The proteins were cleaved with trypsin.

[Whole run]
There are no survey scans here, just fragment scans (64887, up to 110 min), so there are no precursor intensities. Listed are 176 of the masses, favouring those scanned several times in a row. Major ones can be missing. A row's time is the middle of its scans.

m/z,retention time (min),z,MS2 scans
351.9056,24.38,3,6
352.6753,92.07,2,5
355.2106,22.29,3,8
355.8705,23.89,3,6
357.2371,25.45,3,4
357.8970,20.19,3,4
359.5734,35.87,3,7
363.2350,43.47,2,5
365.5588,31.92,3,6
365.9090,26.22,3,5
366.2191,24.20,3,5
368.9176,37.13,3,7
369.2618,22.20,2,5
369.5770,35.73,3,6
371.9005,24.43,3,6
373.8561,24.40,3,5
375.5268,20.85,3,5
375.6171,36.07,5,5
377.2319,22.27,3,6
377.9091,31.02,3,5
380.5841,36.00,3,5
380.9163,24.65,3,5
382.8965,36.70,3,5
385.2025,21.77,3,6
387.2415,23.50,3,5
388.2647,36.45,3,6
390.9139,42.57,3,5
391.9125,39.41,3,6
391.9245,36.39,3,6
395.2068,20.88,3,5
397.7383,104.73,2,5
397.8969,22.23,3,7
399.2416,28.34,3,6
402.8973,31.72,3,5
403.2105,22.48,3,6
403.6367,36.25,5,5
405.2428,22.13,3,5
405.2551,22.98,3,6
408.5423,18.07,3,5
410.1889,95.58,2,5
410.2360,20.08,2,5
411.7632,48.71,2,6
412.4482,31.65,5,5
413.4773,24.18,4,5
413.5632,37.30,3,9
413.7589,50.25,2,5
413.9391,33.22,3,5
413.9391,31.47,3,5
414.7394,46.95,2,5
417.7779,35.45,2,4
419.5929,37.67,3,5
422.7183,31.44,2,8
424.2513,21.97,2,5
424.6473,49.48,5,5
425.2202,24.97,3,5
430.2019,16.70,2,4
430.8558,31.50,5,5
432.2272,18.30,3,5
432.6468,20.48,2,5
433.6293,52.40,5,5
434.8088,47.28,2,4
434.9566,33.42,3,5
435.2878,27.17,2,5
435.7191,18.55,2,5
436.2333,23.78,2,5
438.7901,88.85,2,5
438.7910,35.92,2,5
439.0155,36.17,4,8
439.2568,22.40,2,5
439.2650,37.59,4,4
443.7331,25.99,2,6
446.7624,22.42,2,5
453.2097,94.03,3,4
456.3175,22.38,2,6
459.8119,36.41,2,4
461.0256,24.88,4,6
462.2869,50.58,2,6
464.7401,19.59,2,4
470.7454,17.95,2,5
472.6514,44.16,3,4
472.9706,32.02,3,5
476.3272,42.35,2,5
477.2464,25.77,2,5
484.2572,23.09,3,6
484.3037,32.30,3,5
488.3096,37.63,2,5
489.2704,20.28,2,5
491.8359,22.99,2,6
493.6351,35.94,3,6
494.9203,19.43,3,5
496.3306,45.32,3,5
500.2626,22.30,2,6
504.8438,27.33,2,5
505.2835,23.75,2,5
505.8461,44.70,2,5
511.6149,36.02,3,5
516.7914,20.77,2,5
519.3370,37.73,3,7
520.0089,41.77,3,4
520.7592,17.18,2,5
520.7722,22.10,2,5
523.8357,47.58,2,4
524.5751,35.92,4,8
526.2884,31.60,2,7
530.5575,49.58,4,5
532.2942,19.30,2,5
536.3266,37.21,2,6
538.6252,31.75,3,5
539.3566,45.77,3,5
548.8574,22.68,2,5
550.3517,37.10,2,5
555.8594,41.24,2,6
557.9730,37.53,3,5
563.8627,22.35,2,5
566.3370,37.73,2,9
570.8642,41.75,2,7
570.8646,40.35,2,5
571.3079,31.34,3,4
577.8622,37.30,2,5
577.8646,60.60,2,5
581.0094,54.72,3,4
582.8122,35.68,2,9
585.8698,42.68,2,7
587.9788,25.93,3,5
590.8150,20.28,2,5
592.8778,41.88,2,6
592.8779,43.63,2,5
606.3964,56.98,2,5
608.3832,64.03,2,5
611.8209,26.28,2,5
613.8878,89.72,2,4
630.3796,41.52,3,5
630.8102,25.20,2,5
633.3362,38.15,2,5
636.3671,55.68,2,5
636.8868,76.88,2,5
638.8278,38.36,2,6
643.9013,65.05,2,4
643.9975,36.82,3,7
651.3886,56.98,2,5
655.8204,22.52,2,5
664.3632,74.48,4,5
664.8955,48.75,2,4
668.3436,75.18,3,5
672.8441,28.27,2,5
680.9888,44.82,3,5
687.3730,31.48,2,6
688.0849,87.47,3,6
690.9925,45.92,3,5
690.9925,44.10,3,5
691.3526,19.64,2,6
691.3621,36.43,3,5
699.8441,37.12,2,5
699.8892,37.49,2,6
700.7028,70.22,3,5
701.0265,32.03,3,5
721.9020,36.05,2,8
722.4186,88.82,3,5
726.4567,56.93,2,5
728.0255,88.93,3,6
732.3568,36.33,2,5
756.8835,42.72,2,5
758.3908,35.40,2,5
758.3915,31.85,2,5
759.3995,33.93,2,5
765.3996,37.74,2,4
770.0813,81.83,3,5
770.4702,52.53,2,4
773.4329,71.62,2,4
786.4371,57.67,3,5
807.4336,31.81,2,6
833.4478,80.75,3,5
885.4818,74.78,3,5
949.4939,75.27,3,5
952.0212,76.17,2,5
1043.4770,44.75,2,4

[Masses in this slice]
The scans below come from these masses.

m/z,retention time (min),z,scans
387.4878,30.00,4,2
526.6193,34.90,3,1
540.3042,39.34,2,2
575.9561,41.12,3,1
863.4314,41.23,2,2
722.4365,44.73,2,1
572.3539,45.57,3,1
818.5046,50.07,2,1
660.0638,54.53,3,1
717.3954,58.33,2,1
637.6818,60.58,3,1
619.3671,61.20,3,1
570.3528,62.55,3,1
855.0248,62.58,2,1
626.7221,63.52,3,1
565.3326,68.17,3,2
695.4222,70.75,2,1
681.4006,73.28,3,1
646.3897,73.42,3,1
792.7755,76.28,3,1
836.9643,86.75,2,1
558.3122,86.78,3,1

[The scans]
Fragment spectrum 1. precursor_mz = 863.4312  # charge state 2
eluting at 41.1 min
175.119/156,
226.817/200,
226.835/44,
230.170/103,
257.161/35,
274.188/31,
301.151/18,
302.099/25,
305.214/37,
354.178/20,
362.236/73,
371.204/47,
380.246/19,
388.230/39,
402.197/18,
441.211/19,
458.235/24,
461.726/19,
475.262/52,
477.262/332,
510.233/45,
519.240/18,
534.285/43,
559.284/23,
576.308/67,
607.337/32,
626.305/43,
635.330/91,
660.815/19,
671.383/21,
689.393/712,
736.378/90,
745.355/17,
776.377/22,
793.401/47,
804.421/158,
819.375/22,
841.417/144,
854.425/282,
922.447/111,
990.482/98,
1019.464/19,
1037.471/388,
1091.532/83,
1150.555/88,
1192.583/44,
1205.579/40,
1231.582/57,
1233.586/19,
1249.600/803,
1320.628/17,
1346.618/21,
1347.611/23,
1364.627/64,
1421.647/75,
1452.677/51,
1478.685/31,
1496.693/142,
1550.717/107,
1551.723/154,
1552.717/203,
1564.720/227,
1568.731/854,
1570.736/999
Assignments:
| m/z | ion |
|---|---|
| 175.119 | y1 |
| 274.188 | y2 |
| 388.230 | y3 |
| 475.262 | y4 |
| 576.308 | y5 |
| 689.393 | y6 |
| 804.421 | y7 |
| 990.482 | y9 |
| 1091.532 | y10 |
| 1192.583 | y11 |
| 1249.600 | y12 |
| 1364.627 | y13 |
| 362.236 | b1 |
| 477.262 | b2 |
| 534.285 | b3 |
| 635.330 | b4 |
| 736.378 | b5 |
| 793.401 | b6 |
| 922.447 | b7 |
| 1037.471 | b8 |
| 1150.555 | b9 |
| 1452.677 | b12 |
| 257.161 | y2-17 |
| 371.204 | y3-17 |
| 458.235 | y4-17 |
| 559.284 | y5-17 |
| 671.383 | y6-18 |
| 1231.582 | y12-18 |
| 1346.618 | y13-18 |
| 1347.611 | y13-17 |
| 1019.464 | b8-18 |
| 1233.586 | b10-18 |
| 1320.628 | b11-18 |
| 607.337 | a4 |
| 854.425 | precursor-18^2 |
| 301.151 | internal SNV |
| 302.099 | internal GED |
| 402.197 | internal TSNV |
| 305.214 | whole tag |
First choice: [TMTpro]-GDGTTGEDITSNVR (confident, 99%)

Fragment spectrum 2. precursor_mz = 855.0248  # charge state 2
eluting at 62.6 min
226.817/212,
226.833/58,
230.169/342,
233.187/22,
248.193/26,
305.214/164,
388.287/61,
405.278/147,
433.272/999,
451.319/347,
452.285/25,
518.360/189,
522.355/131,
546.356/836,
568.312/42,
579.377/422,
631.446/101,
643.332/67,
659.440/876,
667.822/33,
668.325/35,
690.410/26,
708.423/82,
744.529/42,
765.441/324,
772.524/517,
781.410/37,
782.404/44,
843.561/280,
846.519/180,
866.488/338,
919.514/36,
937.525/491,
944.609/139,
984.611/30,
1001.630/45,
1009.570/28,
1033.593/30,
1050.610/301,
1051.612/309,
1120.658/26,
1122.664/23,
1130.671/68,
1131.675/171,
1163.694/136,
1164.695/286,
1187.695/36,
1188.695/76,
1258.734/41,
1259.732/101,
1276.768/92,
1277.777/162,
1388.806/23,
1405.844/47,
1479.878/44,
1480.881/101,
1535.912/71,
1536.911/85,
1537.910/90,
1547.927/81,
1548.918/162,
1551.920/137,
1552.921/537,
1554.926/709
Assignments:
| m/z | ion |
|---|---|
| 451.319 | y1 |
| 522.355 | y2 |
| 579.377 | y3 |
| 708.423 | y4 |
| 765.441 | y5 |
| 866.488 | y6 |
| 937.525 | y7 |
| 1050.610 | y8 |
| 1163.694 | y9 |
| 1276.768 | y10 |
| 433.272 | b1 |
| 546.356 | b2 |
| 659.440 | b3 |
| 772.524 | b4 |
| 843.561 | b5 |
| 944.609 | b6 |
| 1001.630 | b7 |
| 1130.671 | b8 |
| 1187.695 | b9 |
| 1258.734 | b10 |
| 690.410 | y4-18 |
| 919.514 | y7-18 |
| 984.611 | b7-17 |
| 405.278 | a1 |
| 518.360 | a2 |
| 631.446 | a3 |
| 744.529 | a4 |
| 846.519 | precursor-17^2 |
| 305.214 | whole tag |
| 1051.612 | y8 iso1 |
First choice: [TMTpro]-QIIIATGEGAK[TMTpro] (confident, 99%)

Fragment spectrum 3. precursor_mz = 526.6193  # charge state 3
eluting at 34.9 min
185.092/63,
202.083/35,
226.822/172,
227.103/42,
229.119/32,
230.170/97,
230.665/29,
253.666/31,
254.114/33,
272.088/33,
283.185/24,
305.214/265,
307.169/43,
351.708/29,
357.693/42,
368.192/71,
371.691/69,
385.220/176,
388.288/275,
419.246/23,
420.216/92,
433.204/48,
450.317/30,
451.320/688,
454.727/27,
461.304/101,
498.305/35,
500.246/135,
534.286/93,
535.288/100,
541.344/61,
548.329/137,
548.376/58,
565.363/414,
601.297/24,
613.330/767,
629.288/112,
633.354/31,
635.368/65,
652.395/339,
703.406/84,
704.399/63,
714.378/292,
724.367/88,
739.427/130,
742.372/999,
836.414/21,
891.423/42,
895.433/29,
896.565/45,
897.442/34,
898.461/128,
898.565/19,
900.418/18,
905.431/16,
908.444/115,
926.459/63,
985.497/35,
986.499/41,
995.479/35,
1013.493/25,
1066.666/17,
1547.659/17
Assignments:
| m/z | ion |
|---|---|
| 451.320 | y1 |
| 565.363 | y2 |
| 283.185 | y2^2 |
| 652.395 | y3 |
| 739.427 | y4 |
| 229.119 | b2 |
| 385.220 | b3 |
| 498.305 | b4 |
| 613.330 | b5 |
| 307.169 | b5^2 |
| 742.372 | b6 |
| 371.691 | b6^2 |
| 420.216 | b7^2 |
| 926.459 | b8 |
| 1013.493 | b9 |
| 635.368 | y3-17 |
| 368.192 | b3-17 |
| 724.367 | b6-18 |
| 908.444 | b8-18 |
| 454.727 | b8-18^2 |
| 995.479 | b9-18 |
| 714.378 | a6 |
| 898.461 | a8 |
| 985.497 | a9 |
| 185.092 | internal PS |
| 202.083 | internal SN |
| 227.103 | internal EP |
| 500.246 | internal DRLD |
| 305.214 | whole tag |
| 986.499 | a9 iso1 |
First choice: LDRLDEPSSNK[TMTpro] (confident, 99%)

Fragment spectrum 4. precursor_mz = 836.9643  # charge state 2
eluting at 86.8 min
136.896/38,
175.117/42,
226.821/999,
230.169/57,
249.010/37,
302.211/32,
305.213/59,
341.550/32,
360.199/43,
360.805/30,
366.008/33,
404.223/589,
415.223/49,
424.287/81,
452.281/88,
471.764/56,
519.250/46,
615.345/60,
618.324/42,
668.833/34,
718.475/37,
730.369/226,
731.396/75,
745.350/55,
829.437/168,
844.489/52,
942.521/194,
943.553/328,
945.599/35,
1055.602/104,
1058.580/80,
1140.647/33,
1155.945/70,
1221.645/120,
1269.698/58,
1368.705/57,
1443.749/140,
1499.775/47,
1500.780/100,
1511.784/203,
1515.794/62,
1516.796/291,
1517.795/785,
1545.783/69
Assignments:
| m/z | ion |
|---|---|
| 175.117 | y1 |
| 404.223 | y4 |
| 519.250 | y5 |
| 618.324 | y6 |
| 731.396 | y7 |
| 844.489 | y8 |
| 943.553 | y9 |
| 1058.580 | y10 |
| 1221.645 | y11 |
| 452.281 | b1 |
| 615.345 | b2 |
| 730.369 | b3 |
| 829.437 | b4 |
| 942.521 | b5 |
| 1055.602 | b6 |
| 1269.698 | b8 |
| 424.287 | a1 |
| 305.213 | whole tag |
First choice: [TMTpro]-FYDVLLVDTAGR (confident, 99%)

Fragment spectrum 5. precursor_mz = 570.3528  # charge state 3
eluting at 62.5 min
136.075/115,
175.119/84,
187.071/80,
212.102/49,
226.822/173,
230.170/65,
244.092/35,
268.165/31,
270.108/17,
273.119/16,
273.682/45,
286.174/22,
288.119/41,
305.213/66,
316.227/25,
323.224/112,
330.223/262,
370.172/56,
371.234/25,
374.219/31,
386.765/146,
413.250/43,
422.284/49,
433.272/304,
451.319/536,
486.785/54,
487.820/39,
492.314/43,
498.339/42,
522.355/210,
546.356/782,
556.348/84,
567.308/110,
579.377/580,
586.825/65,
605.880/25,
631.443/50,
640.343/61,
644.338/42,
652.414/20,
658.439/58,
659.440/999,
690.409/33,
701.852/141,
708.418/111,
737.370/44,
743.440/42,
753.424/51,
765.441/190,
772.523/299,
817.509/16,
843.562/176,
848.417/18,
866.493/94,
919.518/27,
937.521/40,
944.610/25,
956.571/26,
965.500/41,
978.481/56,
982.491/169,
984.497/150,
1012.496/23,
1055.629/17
The same neutral mass as scan 2, in a different charge state and at about the same time. The peaks in common include that scan's b6, y1, y2, y3, y4, y5, y6 and y7.
Assignments:
| m/z | ion |
|---|---|
| 451.319 | y1 |
| 522.355 | y2 |
| 579.377 | y3 |
| 708.418 | y4 |
| 765.441 | y5 |
| 866.493 | y6 |
| 937.521 | y7 |
| 433.272 | b1 |
| 546.356 | b2 |
| 659.440 | b3 |
| 772.523 | b4 |
| 843.562 | b5 |
| 944.610 | b6 |
| 690.409 | y4-18 |
| 374.219 | y5-18^2 |
| 919.518 | y7-18 |
| 631.443 | a3 |
| 187.071 | internal GE |
| 244.092 | internal GEG |
| 268.165 | internal IAT-18 |
| 270.108 | internal TGE-18 |
| 286.174 | internal IAT |
| 288.119 | internal TGE |
| 305.213 | whole tag |
First choice: [TMTpro]-QIIIATGEGAK[TMTpro] (confident, 99%)

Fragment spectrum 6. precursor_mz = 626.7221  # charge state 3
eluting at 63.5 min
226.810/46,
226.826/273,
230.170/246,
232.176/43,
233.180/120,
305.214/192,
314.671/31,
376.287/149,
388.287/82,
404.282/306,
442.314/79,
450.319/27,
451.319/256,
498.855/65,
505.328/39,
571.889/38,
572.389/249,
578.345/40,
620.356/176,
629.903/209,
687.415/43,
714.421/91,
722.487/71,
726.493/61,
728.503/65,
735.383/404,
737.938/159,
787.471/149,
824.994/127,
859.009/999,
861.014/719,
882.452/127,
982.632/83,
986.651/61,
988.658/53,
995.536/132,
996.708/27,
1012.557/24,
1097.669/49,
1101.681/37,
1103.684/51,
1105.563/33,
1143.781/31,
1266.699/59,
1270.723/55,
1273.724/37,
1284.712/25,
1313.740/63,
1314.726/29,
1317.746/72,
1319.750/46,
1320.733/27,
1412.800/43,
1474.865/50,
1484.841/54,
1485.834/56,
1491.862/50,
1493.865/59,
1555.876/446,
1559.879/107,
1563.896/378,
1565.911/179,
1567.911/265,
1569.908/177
Assignments:
| m/z | ion |
|---|---|
| 451.319 | y1 |
| 442.314 | y2^2 |
| 996.708 | y3 |
| 498.855 | y3^2 |
| 1143.781 | y4 |
| 572.389 | y4^2 |
| 629.903 | y5^2 |
| 687.415 | y6^2 |
| 1474.865 | y7 |
| 737.938 | y7^2 |
| 404.282 | b1 |
| 505.328 | b2 |
| 620.356 | b3 |
| 735.383 | b4 |
| 882.452 | b5 |
| 995.536 | b6 |
| 714.421 | b7^2 |
| 376.287 | a1 |
| 305.214 | whole tag |
First choice: [TMTpro]-VTDDFIK[TMTpro]K[TMTpro] (confident, 99%)

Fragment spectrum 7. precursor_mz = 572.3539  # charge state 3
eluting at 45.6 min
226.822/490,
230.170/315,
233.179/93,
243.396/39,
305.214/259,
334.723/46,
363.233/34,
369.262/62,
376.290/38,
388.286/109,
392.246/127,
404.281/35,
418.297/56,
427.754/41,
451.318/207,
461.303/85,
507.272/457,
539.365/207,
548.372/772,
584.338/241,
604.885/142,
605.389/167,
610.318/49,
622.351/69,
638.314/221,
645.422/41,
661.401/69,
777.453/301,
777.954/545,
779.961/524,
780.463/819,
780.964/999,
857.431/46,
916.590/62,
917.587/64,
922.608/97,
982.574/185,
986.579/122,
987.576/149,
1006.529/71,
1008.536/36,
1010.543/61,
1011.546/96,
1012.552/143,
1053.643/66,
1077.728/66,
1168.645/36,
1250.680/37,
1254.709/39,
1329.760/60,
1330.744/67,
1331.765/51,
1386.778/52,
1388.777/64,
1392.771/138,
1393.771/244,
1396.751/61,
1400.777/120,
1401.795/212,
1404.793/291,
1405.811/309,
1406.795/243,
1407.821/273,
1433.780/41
Assignments:
| m/z | ion |
|---|---|
| 451.318 | y1 |
| 548.372 | y2 |
| 1077.728 | y4 |
| 539.365 | y4^2 |
| 604.885 | y5^2 |
| 392.246 | b1 |
| 507.272 | b2 |
| 638.314 | b3 |
| 584.338 | b5^2 |
| 610.318 | a3 |
| 661.401 | internal MPK[TMTpro] |
| 305.214 | whole tag |
| 605.389 | y5^2 iso1 |
First choice: [TMTpro]-SDMPK[TMTpro]PK[TMTpro] (possible, 50%)

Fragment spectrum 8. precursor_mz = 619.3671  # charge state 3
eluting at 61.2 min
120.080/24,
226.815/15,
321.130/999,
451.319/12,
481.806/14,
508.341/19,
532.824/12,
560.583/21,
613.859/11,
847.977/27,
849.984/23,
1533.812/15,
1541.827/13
Assignments:
| m/z | ion |
|---|---|
| 481.806 | y5^2 |
| 120.080 | imm. F |
First choice: [TMTpro]-VFEVDK[TMTpro]NQIR (possible, 60%)

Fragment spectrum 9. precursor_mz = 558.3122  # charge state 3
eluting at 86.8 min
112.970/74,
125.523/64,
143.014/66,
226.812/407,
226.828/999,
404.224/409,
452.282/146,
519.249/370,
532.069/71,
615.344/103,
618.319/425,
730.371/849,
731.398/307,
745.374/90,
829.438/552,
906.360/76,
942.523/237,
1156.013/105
The same neutral mass as scan 4, at another charge and at about the same time. Recurring here: scan 4's b2, b3, b4, b5, y4, y5, y6 and y7.
Assignments:
| m/z | ion |
|---|---|
| 404.224 | y4 |
| 519.249 | y5 |
| 618.319 | y6 |
| 731.398 | y7 |
| 452.282 | b1 |
| 615.344 | b2 |
| 730.371 | b3 |
| 829.438 | b4 |
| 942.523 | b5 |
First choice: [TMTpro]-FYDVLLVDTAGR (confident, 99%)

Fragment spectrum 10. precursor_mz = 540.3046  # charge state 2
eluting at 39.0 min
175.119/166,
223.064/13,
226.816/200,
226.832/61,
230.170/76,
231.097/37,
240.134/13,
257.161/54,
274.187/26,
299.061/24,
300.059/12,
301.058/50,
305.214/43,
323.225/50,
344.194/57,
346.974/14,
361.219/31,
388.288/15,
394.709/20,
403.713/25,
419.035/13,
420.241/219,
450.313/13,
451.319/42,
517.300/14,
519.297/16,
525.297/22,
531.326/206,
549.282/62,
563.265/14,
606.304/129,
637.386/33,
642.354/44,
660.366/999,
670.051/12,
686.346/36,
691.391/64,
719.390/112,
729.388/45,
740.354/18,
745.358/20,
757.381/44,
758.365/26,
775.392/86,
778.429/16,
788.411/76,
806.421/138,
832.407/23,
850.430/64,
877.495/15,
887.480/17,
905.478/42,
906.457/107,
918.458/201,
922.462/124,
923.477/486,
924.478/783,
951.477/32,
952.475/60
Assignments:
| m/z | ion |
|---|---|
| 175.119 | y1 |
| 274.187 | y2 |
| 361.219 | y3 |
| 531.326 | y5 |
| 660.366 | y6 |
| 420.241 | b1 |
| 549.282 | b2 |
| 606.304 | b3 |
| 719.390 | b4 |
| 806.421 | b5 |
| 257.161 | y2-17 |
| 344.194 | y3-17 |
| 642.354 | y6-18 |
| 788.411 | b5-18 |
| 887.480 | b6-18 |
| 691.391 | a4 |
| 778.429 | a5 |
| 305.214 | whole tag |
First choice: [TMTpro]-N[Deamidated]EGISVR (confident, 99%)

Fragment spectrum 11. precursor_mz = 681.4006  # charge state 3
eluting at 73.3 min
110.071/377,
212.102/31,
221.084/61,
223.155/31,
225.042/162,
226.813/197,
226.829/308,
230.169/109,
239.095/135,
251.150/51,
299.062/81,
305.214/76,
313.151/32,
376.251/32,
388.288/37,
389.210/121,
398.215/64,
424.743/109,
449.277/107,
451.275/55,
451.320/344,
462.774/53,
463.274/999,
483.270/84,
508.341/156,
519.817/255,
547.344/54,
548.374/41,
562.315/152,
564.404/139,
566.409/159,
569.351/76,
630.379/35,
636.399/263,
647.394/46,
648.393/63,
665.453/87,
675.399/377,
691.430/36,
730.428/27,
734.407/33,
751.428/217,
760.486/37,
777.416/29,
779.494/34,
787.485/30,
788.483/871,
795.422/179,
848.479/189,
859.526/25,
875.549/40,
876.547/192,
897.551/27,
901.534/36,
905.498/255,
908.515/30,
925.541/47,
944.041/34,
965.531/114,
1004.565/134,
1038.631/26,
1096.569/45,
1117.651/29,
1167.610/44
Assignments:
| m/z | ion |
|---|---|
| 451.320 | y1 |
| 508.341 | y2 |
| 636.399 | y4 |
| 751.428 | y5 |
| 848.479 | y6 |
| 424.743 | y6^2 |
| 905.498 | y7 |
| 1004.565 | y8 |
| 1117.651 | y9 |
| 376.251 | b1 |
| 562.315 | b3 |
| 675.399 | b4 |
| 788.483 | b5 |
| 925.541 | b6 |
| 463.274 | b6^2 |
| 1038.631 | b7 |
| 519.817 | b7^2 |
| 569.351 | b8^2 |
| 760.486 | a5 |
| 897.551 | a6 |
| 223.155 | internal LH-28 |
| 251.150 | internal LH |
| 110.071 | imm. H |
| 305.214 | whole tag |
First choice: [TMTpro]-AGEILHLVGPN[Deamidated]GAGK[TMTpro] (confident, 99%)

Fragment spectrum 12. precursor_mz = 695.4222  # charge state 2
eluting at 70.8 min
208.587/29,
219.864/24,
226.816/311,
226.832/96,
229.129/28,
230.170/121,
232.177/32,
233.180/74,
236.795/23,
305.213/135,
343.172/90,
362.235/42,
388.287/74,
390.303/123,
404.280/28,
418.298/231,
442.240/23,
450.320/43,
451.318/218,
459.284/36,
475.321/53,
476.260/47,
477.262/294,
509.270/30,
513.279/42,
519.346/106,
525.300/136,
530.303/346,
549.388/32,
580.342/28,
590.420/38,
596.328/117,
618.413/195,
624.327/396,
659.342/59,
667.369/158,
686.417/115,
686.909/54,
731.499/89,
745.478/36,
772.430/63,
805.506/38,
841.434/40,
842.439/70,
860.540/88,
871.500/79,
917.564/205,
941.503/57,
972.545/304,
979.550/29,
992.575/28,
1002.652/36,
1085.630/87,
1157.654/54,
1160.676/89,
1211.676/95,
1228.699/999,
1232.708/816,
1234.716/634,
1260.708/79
Assignments:
| m/z | ion |
|---|---|
| 530.303 | y5 |
| 659.342 | y6 |
| 772.430 | y7 |
| 871.500 | y8 |
| 972.545 | y9 |
| 418.298 | b1 |
| 519.346 | b2 |
| 618.413 | b3 |
| 731.499 | b4 |
| 860.540 | b5 |
| 917.564 | b6 |
| 229.129 | y2-17 |
| 343.172 | y3-17 |
| 513.279 | y5-17 |
| 390.303 | a1 |
| 590.420 | a3 |
| 686.417 | precursor-18^2 |
| 686.909 | precursor-17^2 |
| 305.213 | whole tag |
First choice: [TMTpro]-LTVIEGINAR (confident, 99%)

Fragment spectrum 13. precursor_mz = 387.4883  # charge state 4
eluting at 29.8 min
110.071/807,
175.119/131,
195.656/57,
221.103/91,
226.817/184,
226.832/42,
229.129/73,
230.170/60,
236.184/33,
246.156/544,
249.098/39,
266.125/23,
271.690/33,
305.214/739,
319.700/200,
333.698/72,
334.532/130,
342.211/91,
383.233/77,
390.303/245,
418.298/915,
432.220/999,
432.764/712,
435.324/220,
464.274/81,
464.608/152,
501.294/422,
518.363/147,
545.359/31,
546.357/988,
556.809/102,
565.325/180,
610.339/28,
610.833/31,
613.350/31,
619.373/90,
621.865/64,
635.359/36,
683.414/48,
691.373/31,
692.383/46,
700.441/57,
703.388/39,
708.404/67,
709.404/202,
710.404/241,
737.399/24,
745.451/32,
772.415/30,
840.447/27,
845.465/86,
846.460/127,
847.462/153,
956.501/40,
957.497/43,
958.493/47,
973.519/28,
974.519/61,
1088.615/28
Assignments:
| m/z | ion |
|---|---|
| 175.119 | y1 |
| 246.156 | y2 |
| 432.220 | y4 |
| 432.764 | y5^2 |
| 501.294 | y6^2 |
| 334.532 | y6^3 |
| 565.325 | y7^2 |
| 418.298 | b1 |
| 546.357 | b2 |
| 683.414 | b3 |
| 342.211 | b3^2 |
| 229.129 | y2-17 |
| 556.809 | y7-17^2 |
| 333.698 | b3-17^2 |
| 390.303 | a1 |
| 518.363 | a2 |
| 383.233 | precursor-17^4 |
| 266.125 | internal QH |
| 619.373 | internal K[TMTpro]GE |
| 110.071 | imm. H |
| 305.214 | whole tag |
First choice: [TMTpro]-LQHK[TMTpro]GEAR (confident, 99%)

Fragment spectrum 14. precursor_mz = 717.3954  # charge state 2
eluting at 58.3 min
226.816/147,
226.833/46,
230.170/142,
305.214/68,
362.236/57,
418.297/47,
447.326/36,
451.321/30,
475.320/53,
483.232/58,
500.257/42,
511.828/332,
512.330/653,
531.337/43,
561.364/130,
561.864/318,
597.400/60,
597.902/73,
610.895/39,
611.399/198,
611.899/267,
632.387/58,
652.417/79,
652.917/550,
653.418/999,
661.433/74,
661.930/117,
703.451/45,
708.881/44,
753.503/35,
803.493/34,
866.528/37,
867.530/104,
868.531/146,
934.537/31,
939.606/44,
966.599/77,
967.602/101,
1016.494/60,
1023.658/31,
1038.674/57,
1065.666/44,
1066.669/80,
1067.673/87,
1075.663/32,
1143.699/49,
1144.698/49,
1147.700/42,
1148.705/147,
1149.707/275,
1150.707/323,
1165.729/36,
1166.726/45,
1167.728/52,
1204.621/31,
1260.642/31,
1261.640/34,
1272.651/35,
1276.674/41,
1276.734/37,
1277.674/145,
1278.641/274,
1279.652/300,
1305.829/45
Assignments:
| m/z | ion |
|---|---|
| 500.257 | y4 |
| 1016.494 | y9 |
| 418.297 | b1 |
| 803.493 | b5 |
| 934.537 | b6 |
| 483.232 | y4-17 |
| 561.364 | a3 |
| 708.881 | precursor-17^2 |
| 305.214 | whole tag |
First choice: [TMTpro]-LNGITMPNNR (probable, 90%)

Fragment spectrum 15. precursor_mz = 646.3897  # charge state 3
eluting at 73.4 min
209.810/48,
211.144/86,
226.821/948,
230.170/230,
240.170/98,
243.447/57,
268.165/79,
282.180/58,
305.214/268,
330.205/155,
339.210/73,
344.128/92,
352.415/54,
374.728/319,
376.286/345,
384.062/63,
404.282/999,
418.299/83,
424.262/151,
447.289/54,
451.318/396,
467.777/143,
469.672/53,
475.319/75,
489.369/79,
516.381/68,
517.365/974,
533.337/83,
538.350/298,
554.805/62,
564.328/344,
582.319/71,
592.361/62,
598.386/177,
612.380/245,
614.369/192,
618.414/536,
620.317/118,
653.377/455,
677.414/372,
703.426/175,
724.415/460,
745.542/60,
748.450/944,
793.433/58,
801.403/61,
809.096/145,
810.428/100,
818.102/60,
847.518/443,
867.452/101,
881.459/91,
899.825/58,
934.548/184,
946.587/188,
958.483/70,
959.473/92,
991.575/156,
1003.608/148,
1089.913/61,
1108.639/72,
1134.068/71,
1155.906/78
Assignments:
| m/z | ion |
|---|---|
| 451.318 | y1 |
| 538.350 | y2 |
| 653.377 | y3 |
| 724.415 | y4 |
| 934.548 | y6 |
| 467.777 | y6^2 |
| 991.575 | y7 |
| 564.328 | b3 |
| 677.414 | b4 |
| 748.450 | b5 |
| 847.518 | b6 |
| 946.587 | b7 |
| 1003.608 | b8 |
| 268.165 | internal GPL |
| 282.180 | internal PLA |
| 305.214 | whole tag |
First choice: [TMTpro]-SATIAVVGPLADSK[TMTpro] (confident, 99%)

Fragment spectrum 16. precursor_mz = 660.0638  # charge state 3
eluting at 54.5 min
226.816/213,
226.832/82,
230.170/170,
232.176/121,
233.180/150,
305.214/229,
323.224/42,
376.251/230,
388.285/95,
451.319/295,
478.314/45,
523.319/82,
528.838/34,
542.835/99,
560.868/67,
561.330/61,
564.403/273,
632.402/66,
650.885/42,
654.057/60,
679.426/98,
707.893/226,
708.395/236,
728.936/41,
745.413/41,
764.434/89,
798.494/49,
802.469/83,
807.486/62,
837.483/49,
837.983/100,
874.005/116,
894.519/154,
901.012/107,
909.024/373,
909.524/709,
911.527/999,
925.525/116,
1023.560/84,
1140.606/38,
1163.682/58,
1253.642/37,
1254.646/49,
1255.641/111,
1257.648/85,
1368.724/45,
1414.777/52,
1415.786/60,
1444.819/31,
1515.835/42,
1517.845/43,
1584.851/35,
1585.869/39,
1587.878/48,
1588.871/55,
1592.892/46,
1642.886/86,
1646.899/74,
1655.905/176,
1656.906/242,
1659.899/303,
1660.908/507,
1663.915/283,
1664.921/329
Assignments:
| m/z | ion |
|---|---|
| 451.319 | y1 |
| 564.403 | y2 |
| 679.426 | y3 |
| 807.486 | y4 |
| 894.519 | y5 |
| 1023.560 | y6 |
| 376.251 | b1 |
| 523.319 | b2 |
| 478.314 | b3^2 |
| 542.835 | b4^2 |
| 1414.777 | b7 |
| 707.893 | b7^2 |
| 764.434 | b8^2 |
| 654.057 | precursor-18^3 |
| 305.214 | whole tag |
| 708.395 | b7^2 iso1 |
| 1415.786 | b7 iso1 |
First choice: [TMTpro]-AFK[TMTpro]ESQDLK[TMTpro] (confident, 99%)

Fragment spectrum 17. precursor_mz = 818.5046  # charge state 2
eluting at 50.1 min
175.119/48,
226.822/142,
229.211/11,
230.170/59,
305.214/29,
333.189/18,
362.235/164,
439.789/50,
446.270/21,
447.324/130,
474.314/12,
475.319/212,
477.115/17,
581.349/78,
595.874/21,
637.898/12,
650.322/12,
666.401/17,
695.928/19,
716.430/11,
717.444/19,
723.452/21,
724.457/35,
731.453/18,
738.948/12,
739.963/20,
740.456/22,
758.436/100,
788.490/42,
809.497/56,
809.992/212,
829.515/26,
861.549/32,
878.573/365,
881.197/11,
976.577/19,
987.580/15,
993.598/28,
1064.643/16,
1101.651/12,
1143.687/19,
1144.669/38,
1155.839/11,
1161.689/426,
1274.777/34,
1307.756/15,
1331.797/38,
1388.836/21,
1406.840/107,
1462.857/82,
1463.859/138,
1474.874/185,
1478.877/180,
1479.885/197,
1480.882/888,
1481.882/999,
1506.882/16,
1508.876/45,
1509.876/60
Assignments:
| m/z | ion |
|---|---|
| 175.119 | y1 |
| 333.189 | y3 |
| 446.270 | y4 |
| 878.573 | y5 |
| 439.789 | y5^2 |
| 993.598 | y6 |
| 1064.643 | y7 |
| 1161.689 | y8 |
| 581.349 | y8^2 |
| 1274.777 | y9 |
| 637.898 | y9^2 |
| 362.235 | b1 |
| 475.319 | b2 |
| 758.436 | b5 |
| 595.874 | b6^2 |
| 695.928 | b8^2 |
| 731.453 | b9^2 |
| 861.549 | y5-17 |
| 976.577 | y6-17 |
| 1143.687 | y8-18 |
| 1144.669 | y8-17 |
| 447.324 | a2 |
| 809.497 | precursor-18^2 |
| 809.992 | precursor-17^2 |
| 716.430 | internal PADK[TMTpro] |
| 829.515 | internal PADK[TMTpro]I |
| 305.214 | whole tag |
First choice: [TMTpro]-GIPADK[TMTpro]ISAR (confident, 99%)

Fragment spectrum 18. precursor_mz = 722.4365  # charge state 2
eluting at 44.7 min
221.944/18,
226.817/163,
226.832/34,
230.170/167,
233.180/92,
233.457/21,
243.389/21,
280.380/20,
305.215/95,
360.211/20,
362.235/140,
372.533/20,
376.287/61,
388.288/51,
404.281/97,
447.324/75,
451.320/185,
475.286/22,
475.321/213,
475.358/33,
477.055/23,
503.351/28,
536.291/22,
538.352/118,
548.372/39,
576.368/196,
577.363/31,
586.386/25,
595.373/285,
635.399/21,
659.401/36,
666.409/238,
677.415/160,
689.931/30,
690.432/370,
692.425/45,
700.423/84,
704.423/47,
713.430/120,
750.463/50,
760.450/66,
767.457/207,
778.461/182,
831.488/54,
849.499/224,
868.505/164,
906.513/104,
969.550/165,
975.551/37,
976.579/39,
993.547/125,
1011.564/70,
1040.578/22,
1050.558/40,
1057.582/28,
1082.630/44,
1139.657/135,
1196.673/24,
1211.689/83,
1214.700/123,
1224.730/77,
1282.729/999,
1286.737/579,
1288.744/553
Assignments:
| m/z | ion |
|---|---|
| 451.320 | y1 |
| 538.352 | y2 |
| 595.373 | y3 |
| 666.409 | y4 |
| 767.457 | y5 |
| 868.505 | y6 |
| 969.550 | y7 |
| 1082.630 | y8 |
| 362.235 | b1 |
| 475.321 | b2 |
| 576.368 | b3 |
| 677.415 | b4 |
| 778.461 | b5 |
| 849.499 | b6 |
| 906.513 | b7 |
| 993.547 | b8 |
| 577.363 | y3-18 |
| 659.401 | b4-18 |
| 760.450 | b5-18 |
| 831.488 | b6-18 |
| 975.551 | b8-18 |
| 447.324 | a2 |
| 548.372 | a3 |
| 750.463 | a5 |
| 713.430 | precursor-18^2 |
| 305.215 | whole tag |
First choice: [TMTpro]-GLTTTAGSK[TMTpro] (confident, 99%)

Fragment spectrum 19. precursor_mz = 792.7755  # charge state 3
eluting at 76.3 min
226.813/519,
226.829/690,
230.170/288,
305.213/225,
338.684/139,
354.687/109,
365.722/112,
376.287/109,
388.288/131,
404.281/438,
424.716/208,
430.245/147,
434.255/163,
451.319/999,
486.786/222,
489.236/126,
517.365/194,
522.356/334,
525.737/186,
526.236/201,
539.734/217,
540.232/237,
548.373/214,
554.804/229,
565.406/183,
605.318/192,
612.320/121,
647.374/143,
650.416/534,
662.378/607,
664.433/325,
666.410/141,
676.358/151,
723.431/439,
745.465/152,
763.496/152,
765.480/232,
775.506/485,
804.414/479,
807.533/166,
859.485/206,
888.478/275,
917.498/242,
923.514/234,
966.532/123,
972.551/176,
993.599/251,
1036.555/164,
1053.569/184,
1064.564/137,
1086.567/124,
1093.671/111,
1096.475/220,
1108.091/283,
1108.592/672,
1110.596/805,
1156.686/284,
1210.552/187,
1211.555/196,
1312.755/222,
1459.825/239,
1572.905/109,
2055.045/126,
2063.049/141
Assignments:
| m/z | ion |
|---|---|
| 807.533 | y4 |
| 993.599 | y6 |
| 1312.755 | y9 |
| 1459.825 | y10 |
| 1572.905 | y11 |
| 434.255 | b1 |
| 605.318 | b3 |
| 676.358 | b4 |
| 804.414 | b5 |
| 917.498 | b6 |
| 1064.564 | b7 |
| 305.213 | whole tag |
First choice: [TMTpro]-ENGAQLFGYVGEISK[TMTpro]R (probable, 90%)

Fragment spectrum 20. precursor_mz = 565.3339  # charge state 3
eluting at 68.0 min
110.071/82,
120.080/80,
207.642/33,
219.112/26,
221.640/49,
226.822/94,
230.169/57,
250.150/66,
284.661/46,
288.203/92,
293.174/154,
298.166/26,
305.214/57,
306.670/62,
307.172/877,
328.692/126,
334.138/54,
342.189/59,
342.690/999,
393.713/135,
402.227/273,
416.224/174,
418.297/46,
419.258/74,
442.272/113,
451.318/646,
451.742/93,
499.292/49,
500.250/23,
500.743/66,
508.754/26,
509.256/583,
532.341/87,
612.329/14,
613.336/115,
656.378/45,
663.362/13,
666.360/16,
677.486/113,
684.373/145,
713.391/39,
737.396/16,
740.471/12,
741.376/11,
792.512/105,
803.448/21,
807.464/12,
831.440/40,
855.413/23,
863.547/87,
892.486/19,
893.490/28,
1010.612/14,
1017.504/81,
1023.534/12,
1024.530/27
Assignments:
| m/z | ion |
|---|---|
| 451.318 | y1 |
| 677.486 | y3 |
| 792.512 | y4 |
| 863.547 | y5 |
| 1010.612 | y6 |
| 442.272 | b1 |
| 221.640 | b1^2 |
| 499.292 | b2 |
| 250.150 | b2^2 |
| 613.336 | b3 |
| 307.172 | b3^2 |
| 684.373 | b4 |
| 342.690 | b4^2 |
| 831.440 | b5 |
| 416.224 | b5^2 |
| 451.742 | b6^2 |
| 1017.504 | b7 |
| 509.256 | b7^2 |
| 298.166 | b3-18^2 |
| 666.360 | b4-18 |
| 500.250 | b7-18^2 |
| 500.743 | b7-17^2 |
| 656.378 | a4 |
| 803.448 | a5 |
| 219.112 | internal AF |
| 334.138 | internal FAD |
| 110.071 | imm. H |
| 120.080 | imm. F |
| 305.214 | whole tag |
First choice: [TMTpro]-HGNAFADLIK[TMTpro] (confident, 99%)

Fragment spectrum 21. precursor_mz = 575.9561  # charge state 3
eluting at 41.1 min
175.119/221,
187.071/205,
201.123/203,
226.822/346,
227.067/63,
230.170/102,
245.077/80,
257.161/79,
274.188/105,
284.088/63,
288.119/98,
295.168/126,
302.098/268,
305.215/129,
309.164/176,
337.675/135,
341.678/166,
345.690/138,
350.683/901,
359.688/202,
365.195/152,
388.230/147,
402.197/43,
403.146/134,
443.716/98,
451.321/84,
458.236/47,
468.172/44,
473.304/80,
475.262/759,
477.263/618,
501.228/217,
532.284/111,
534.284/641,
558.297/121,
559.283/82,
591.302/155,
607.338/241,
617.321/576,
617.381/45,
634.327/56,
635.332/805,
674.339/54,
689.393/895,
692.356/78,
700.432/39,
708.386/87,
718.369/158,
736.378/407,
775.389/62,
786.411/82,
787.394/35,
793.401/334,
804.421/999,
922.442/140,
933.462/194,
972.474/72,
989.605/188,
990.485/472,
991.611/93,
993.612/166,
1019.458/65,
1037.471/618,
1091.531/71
Same neutral mass as scan 1, in a different charge state and at about the same time. The peaks in common include scan 1's y1, y2, y3, y4, y6, y7, y9 and y10.
Assignments:
| m/z | ion |
|---|---|
| 175.119 | y1 |
| 274.188 | y2 |
| 388.230 | y3 |
| 475.262 | y4 |
| 689.393 | y6 |
| 804.421 | y7 |
| 933.462 | y8 |
| 990.485 | y9 |
| 1091.531 | y10 |
| 477.263 | b2 |
| 534.284 | b3 |
| 635.332 | b4 |
| 736.378 | b5 |
| 793.401 | b6 |
| 922.442 | b7 |
| 1037.471 | b8 |
| 257.161 | y2-17 |
| 458.236 | y4-17 |
| 558.297 | y5-18 |
| 559.283 | y5-17 |
| 786.411 | y7-18 |
| 787.394 | y7-17 |
| 972.474 | y9-18 |
| 617.321 | b4-18 |
| 718.369 | b5-18 |
| 775.389 | b6-18 |
| 1019.458 | b8-18 |
| 607.338 | a4 |
| 708.386 | a5 |
| 187.071 | internal GE |
| 227.067 | internal ED-18 |
| 245.077 | internal ED |
| 284.088 | internal GED-18 |
| 288.119 | internal TGE |
| 302.098 | internal GED |
| 402.197 | internal TSNV |
| 403.146 | internal TGED |
| 305.215 | whole tag |
First choice: [TMTpro]-GDGTTGEDITSNVR (confident, 99%)

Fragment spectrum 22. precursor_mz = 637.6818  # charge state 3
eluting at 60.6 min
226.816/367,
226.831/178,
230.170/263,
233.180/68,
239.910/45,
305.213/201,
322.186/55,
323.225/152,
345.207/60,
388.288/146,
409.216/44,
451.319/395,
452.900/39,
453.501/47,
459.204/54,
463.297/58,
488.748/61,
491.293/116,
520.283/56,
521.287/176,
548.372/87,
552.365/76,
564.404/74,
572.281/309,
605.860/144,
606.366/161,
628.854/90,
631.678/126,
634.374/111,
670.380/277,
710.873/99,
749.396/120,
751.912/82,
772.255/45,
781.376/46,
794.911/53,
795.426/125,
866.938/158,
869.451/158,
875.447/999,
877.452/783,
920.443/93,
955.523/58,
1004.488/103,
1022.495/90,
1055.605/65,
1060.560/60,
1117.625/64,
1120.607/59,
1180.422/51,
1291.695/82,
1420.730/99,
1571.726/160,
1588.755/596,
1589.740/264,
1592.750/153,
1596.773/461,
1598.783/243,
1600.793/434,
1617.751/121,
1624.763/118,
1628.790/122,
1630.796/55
Assignments:
| m/z | ion |
|---|---|
| 322.186 | y2 |
| 409.216 | y3 |
| 572.281 | y4 |
| 1291.695 | y8 |
| 1420.730 | y9 |
| 710.873 | y9^2 |
| 491.293 | b1 |
| 605.860 | b5^2 |
| 670.380 | b6^2 |
| 751.912 | b7^2 |
| 795.426 | b8^2 |
| 463.297 | a1 |
| 631.678 | precursor-18^3 |
| 305.213 | whole tag |
| 606.366 | b5^2 iso1 |
First choice: [TMTpro]-WETGK[TMTpro]EYSFR (confident, 98%)

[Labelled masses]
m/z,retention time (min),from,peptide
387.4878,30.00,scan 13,[TMTpro]-LQHK[TMTpro]GEAR
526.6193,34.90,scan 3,LDRLDEPSSNK[TMTpro]
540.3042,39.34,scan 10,[TMTpro]-N[Deamidated]EGISVR
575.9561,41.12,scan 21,[TMTpro]-GDGTTGEDITSNVR
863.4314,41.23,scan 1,[TMTpro]-GDGTTGEDITSNVR
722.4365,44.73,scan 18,[TMTpro]-GLTTTAGSK[TMTpro]
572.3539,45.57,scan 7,[TMTpro]-SDMPK[TMTpro]PK[TMTpro] (uncertain)
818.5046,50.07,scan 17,[TMTpro]-GIPADK[TMTpro]ISAR
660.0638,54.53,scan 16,[TMTpro]-AFK[TMTpro]ESQDLK[TMTpro]
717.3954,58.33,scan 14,[TMTpro]-LNGITMPNNR
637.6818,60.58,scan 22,[TMTpro]-WETGK[TMTpro]EYSFR
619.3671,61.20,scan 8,[TMTpro]-VFEVDK[TMTpro]NQIR (uncertain)
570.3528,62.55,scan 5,[TMTpro]-QIIIATGEGAK[TMTpro]
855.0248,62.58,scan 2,[TMTpro]-QIIIATGEGAK[TMTpro]
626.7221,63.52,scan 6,[TMTpro]-VTDDFIK[TMTpro]K[TMTpro]
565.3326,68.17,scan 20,[TMTpro]-HGNAFADLIK[TMTpro]
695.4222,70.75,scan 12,[TMTpro]-LTVIEGINAR
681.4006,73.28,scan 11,[TMTpro]-AGEILHLVGPN[Deamidated]GAGK[TMTpro]
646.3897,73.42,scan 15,[TMTpro]-SATIAVVGPLADSK[TMTpro]
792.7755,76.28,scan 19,[TMTpro]-ENGAQLFGYVGEISK[TMTpro]R
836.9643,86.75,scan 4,[TMTpro]-FYDVLLVDTAGR
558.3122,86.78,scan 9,[TMTpro]-FYDVLLVDTAGR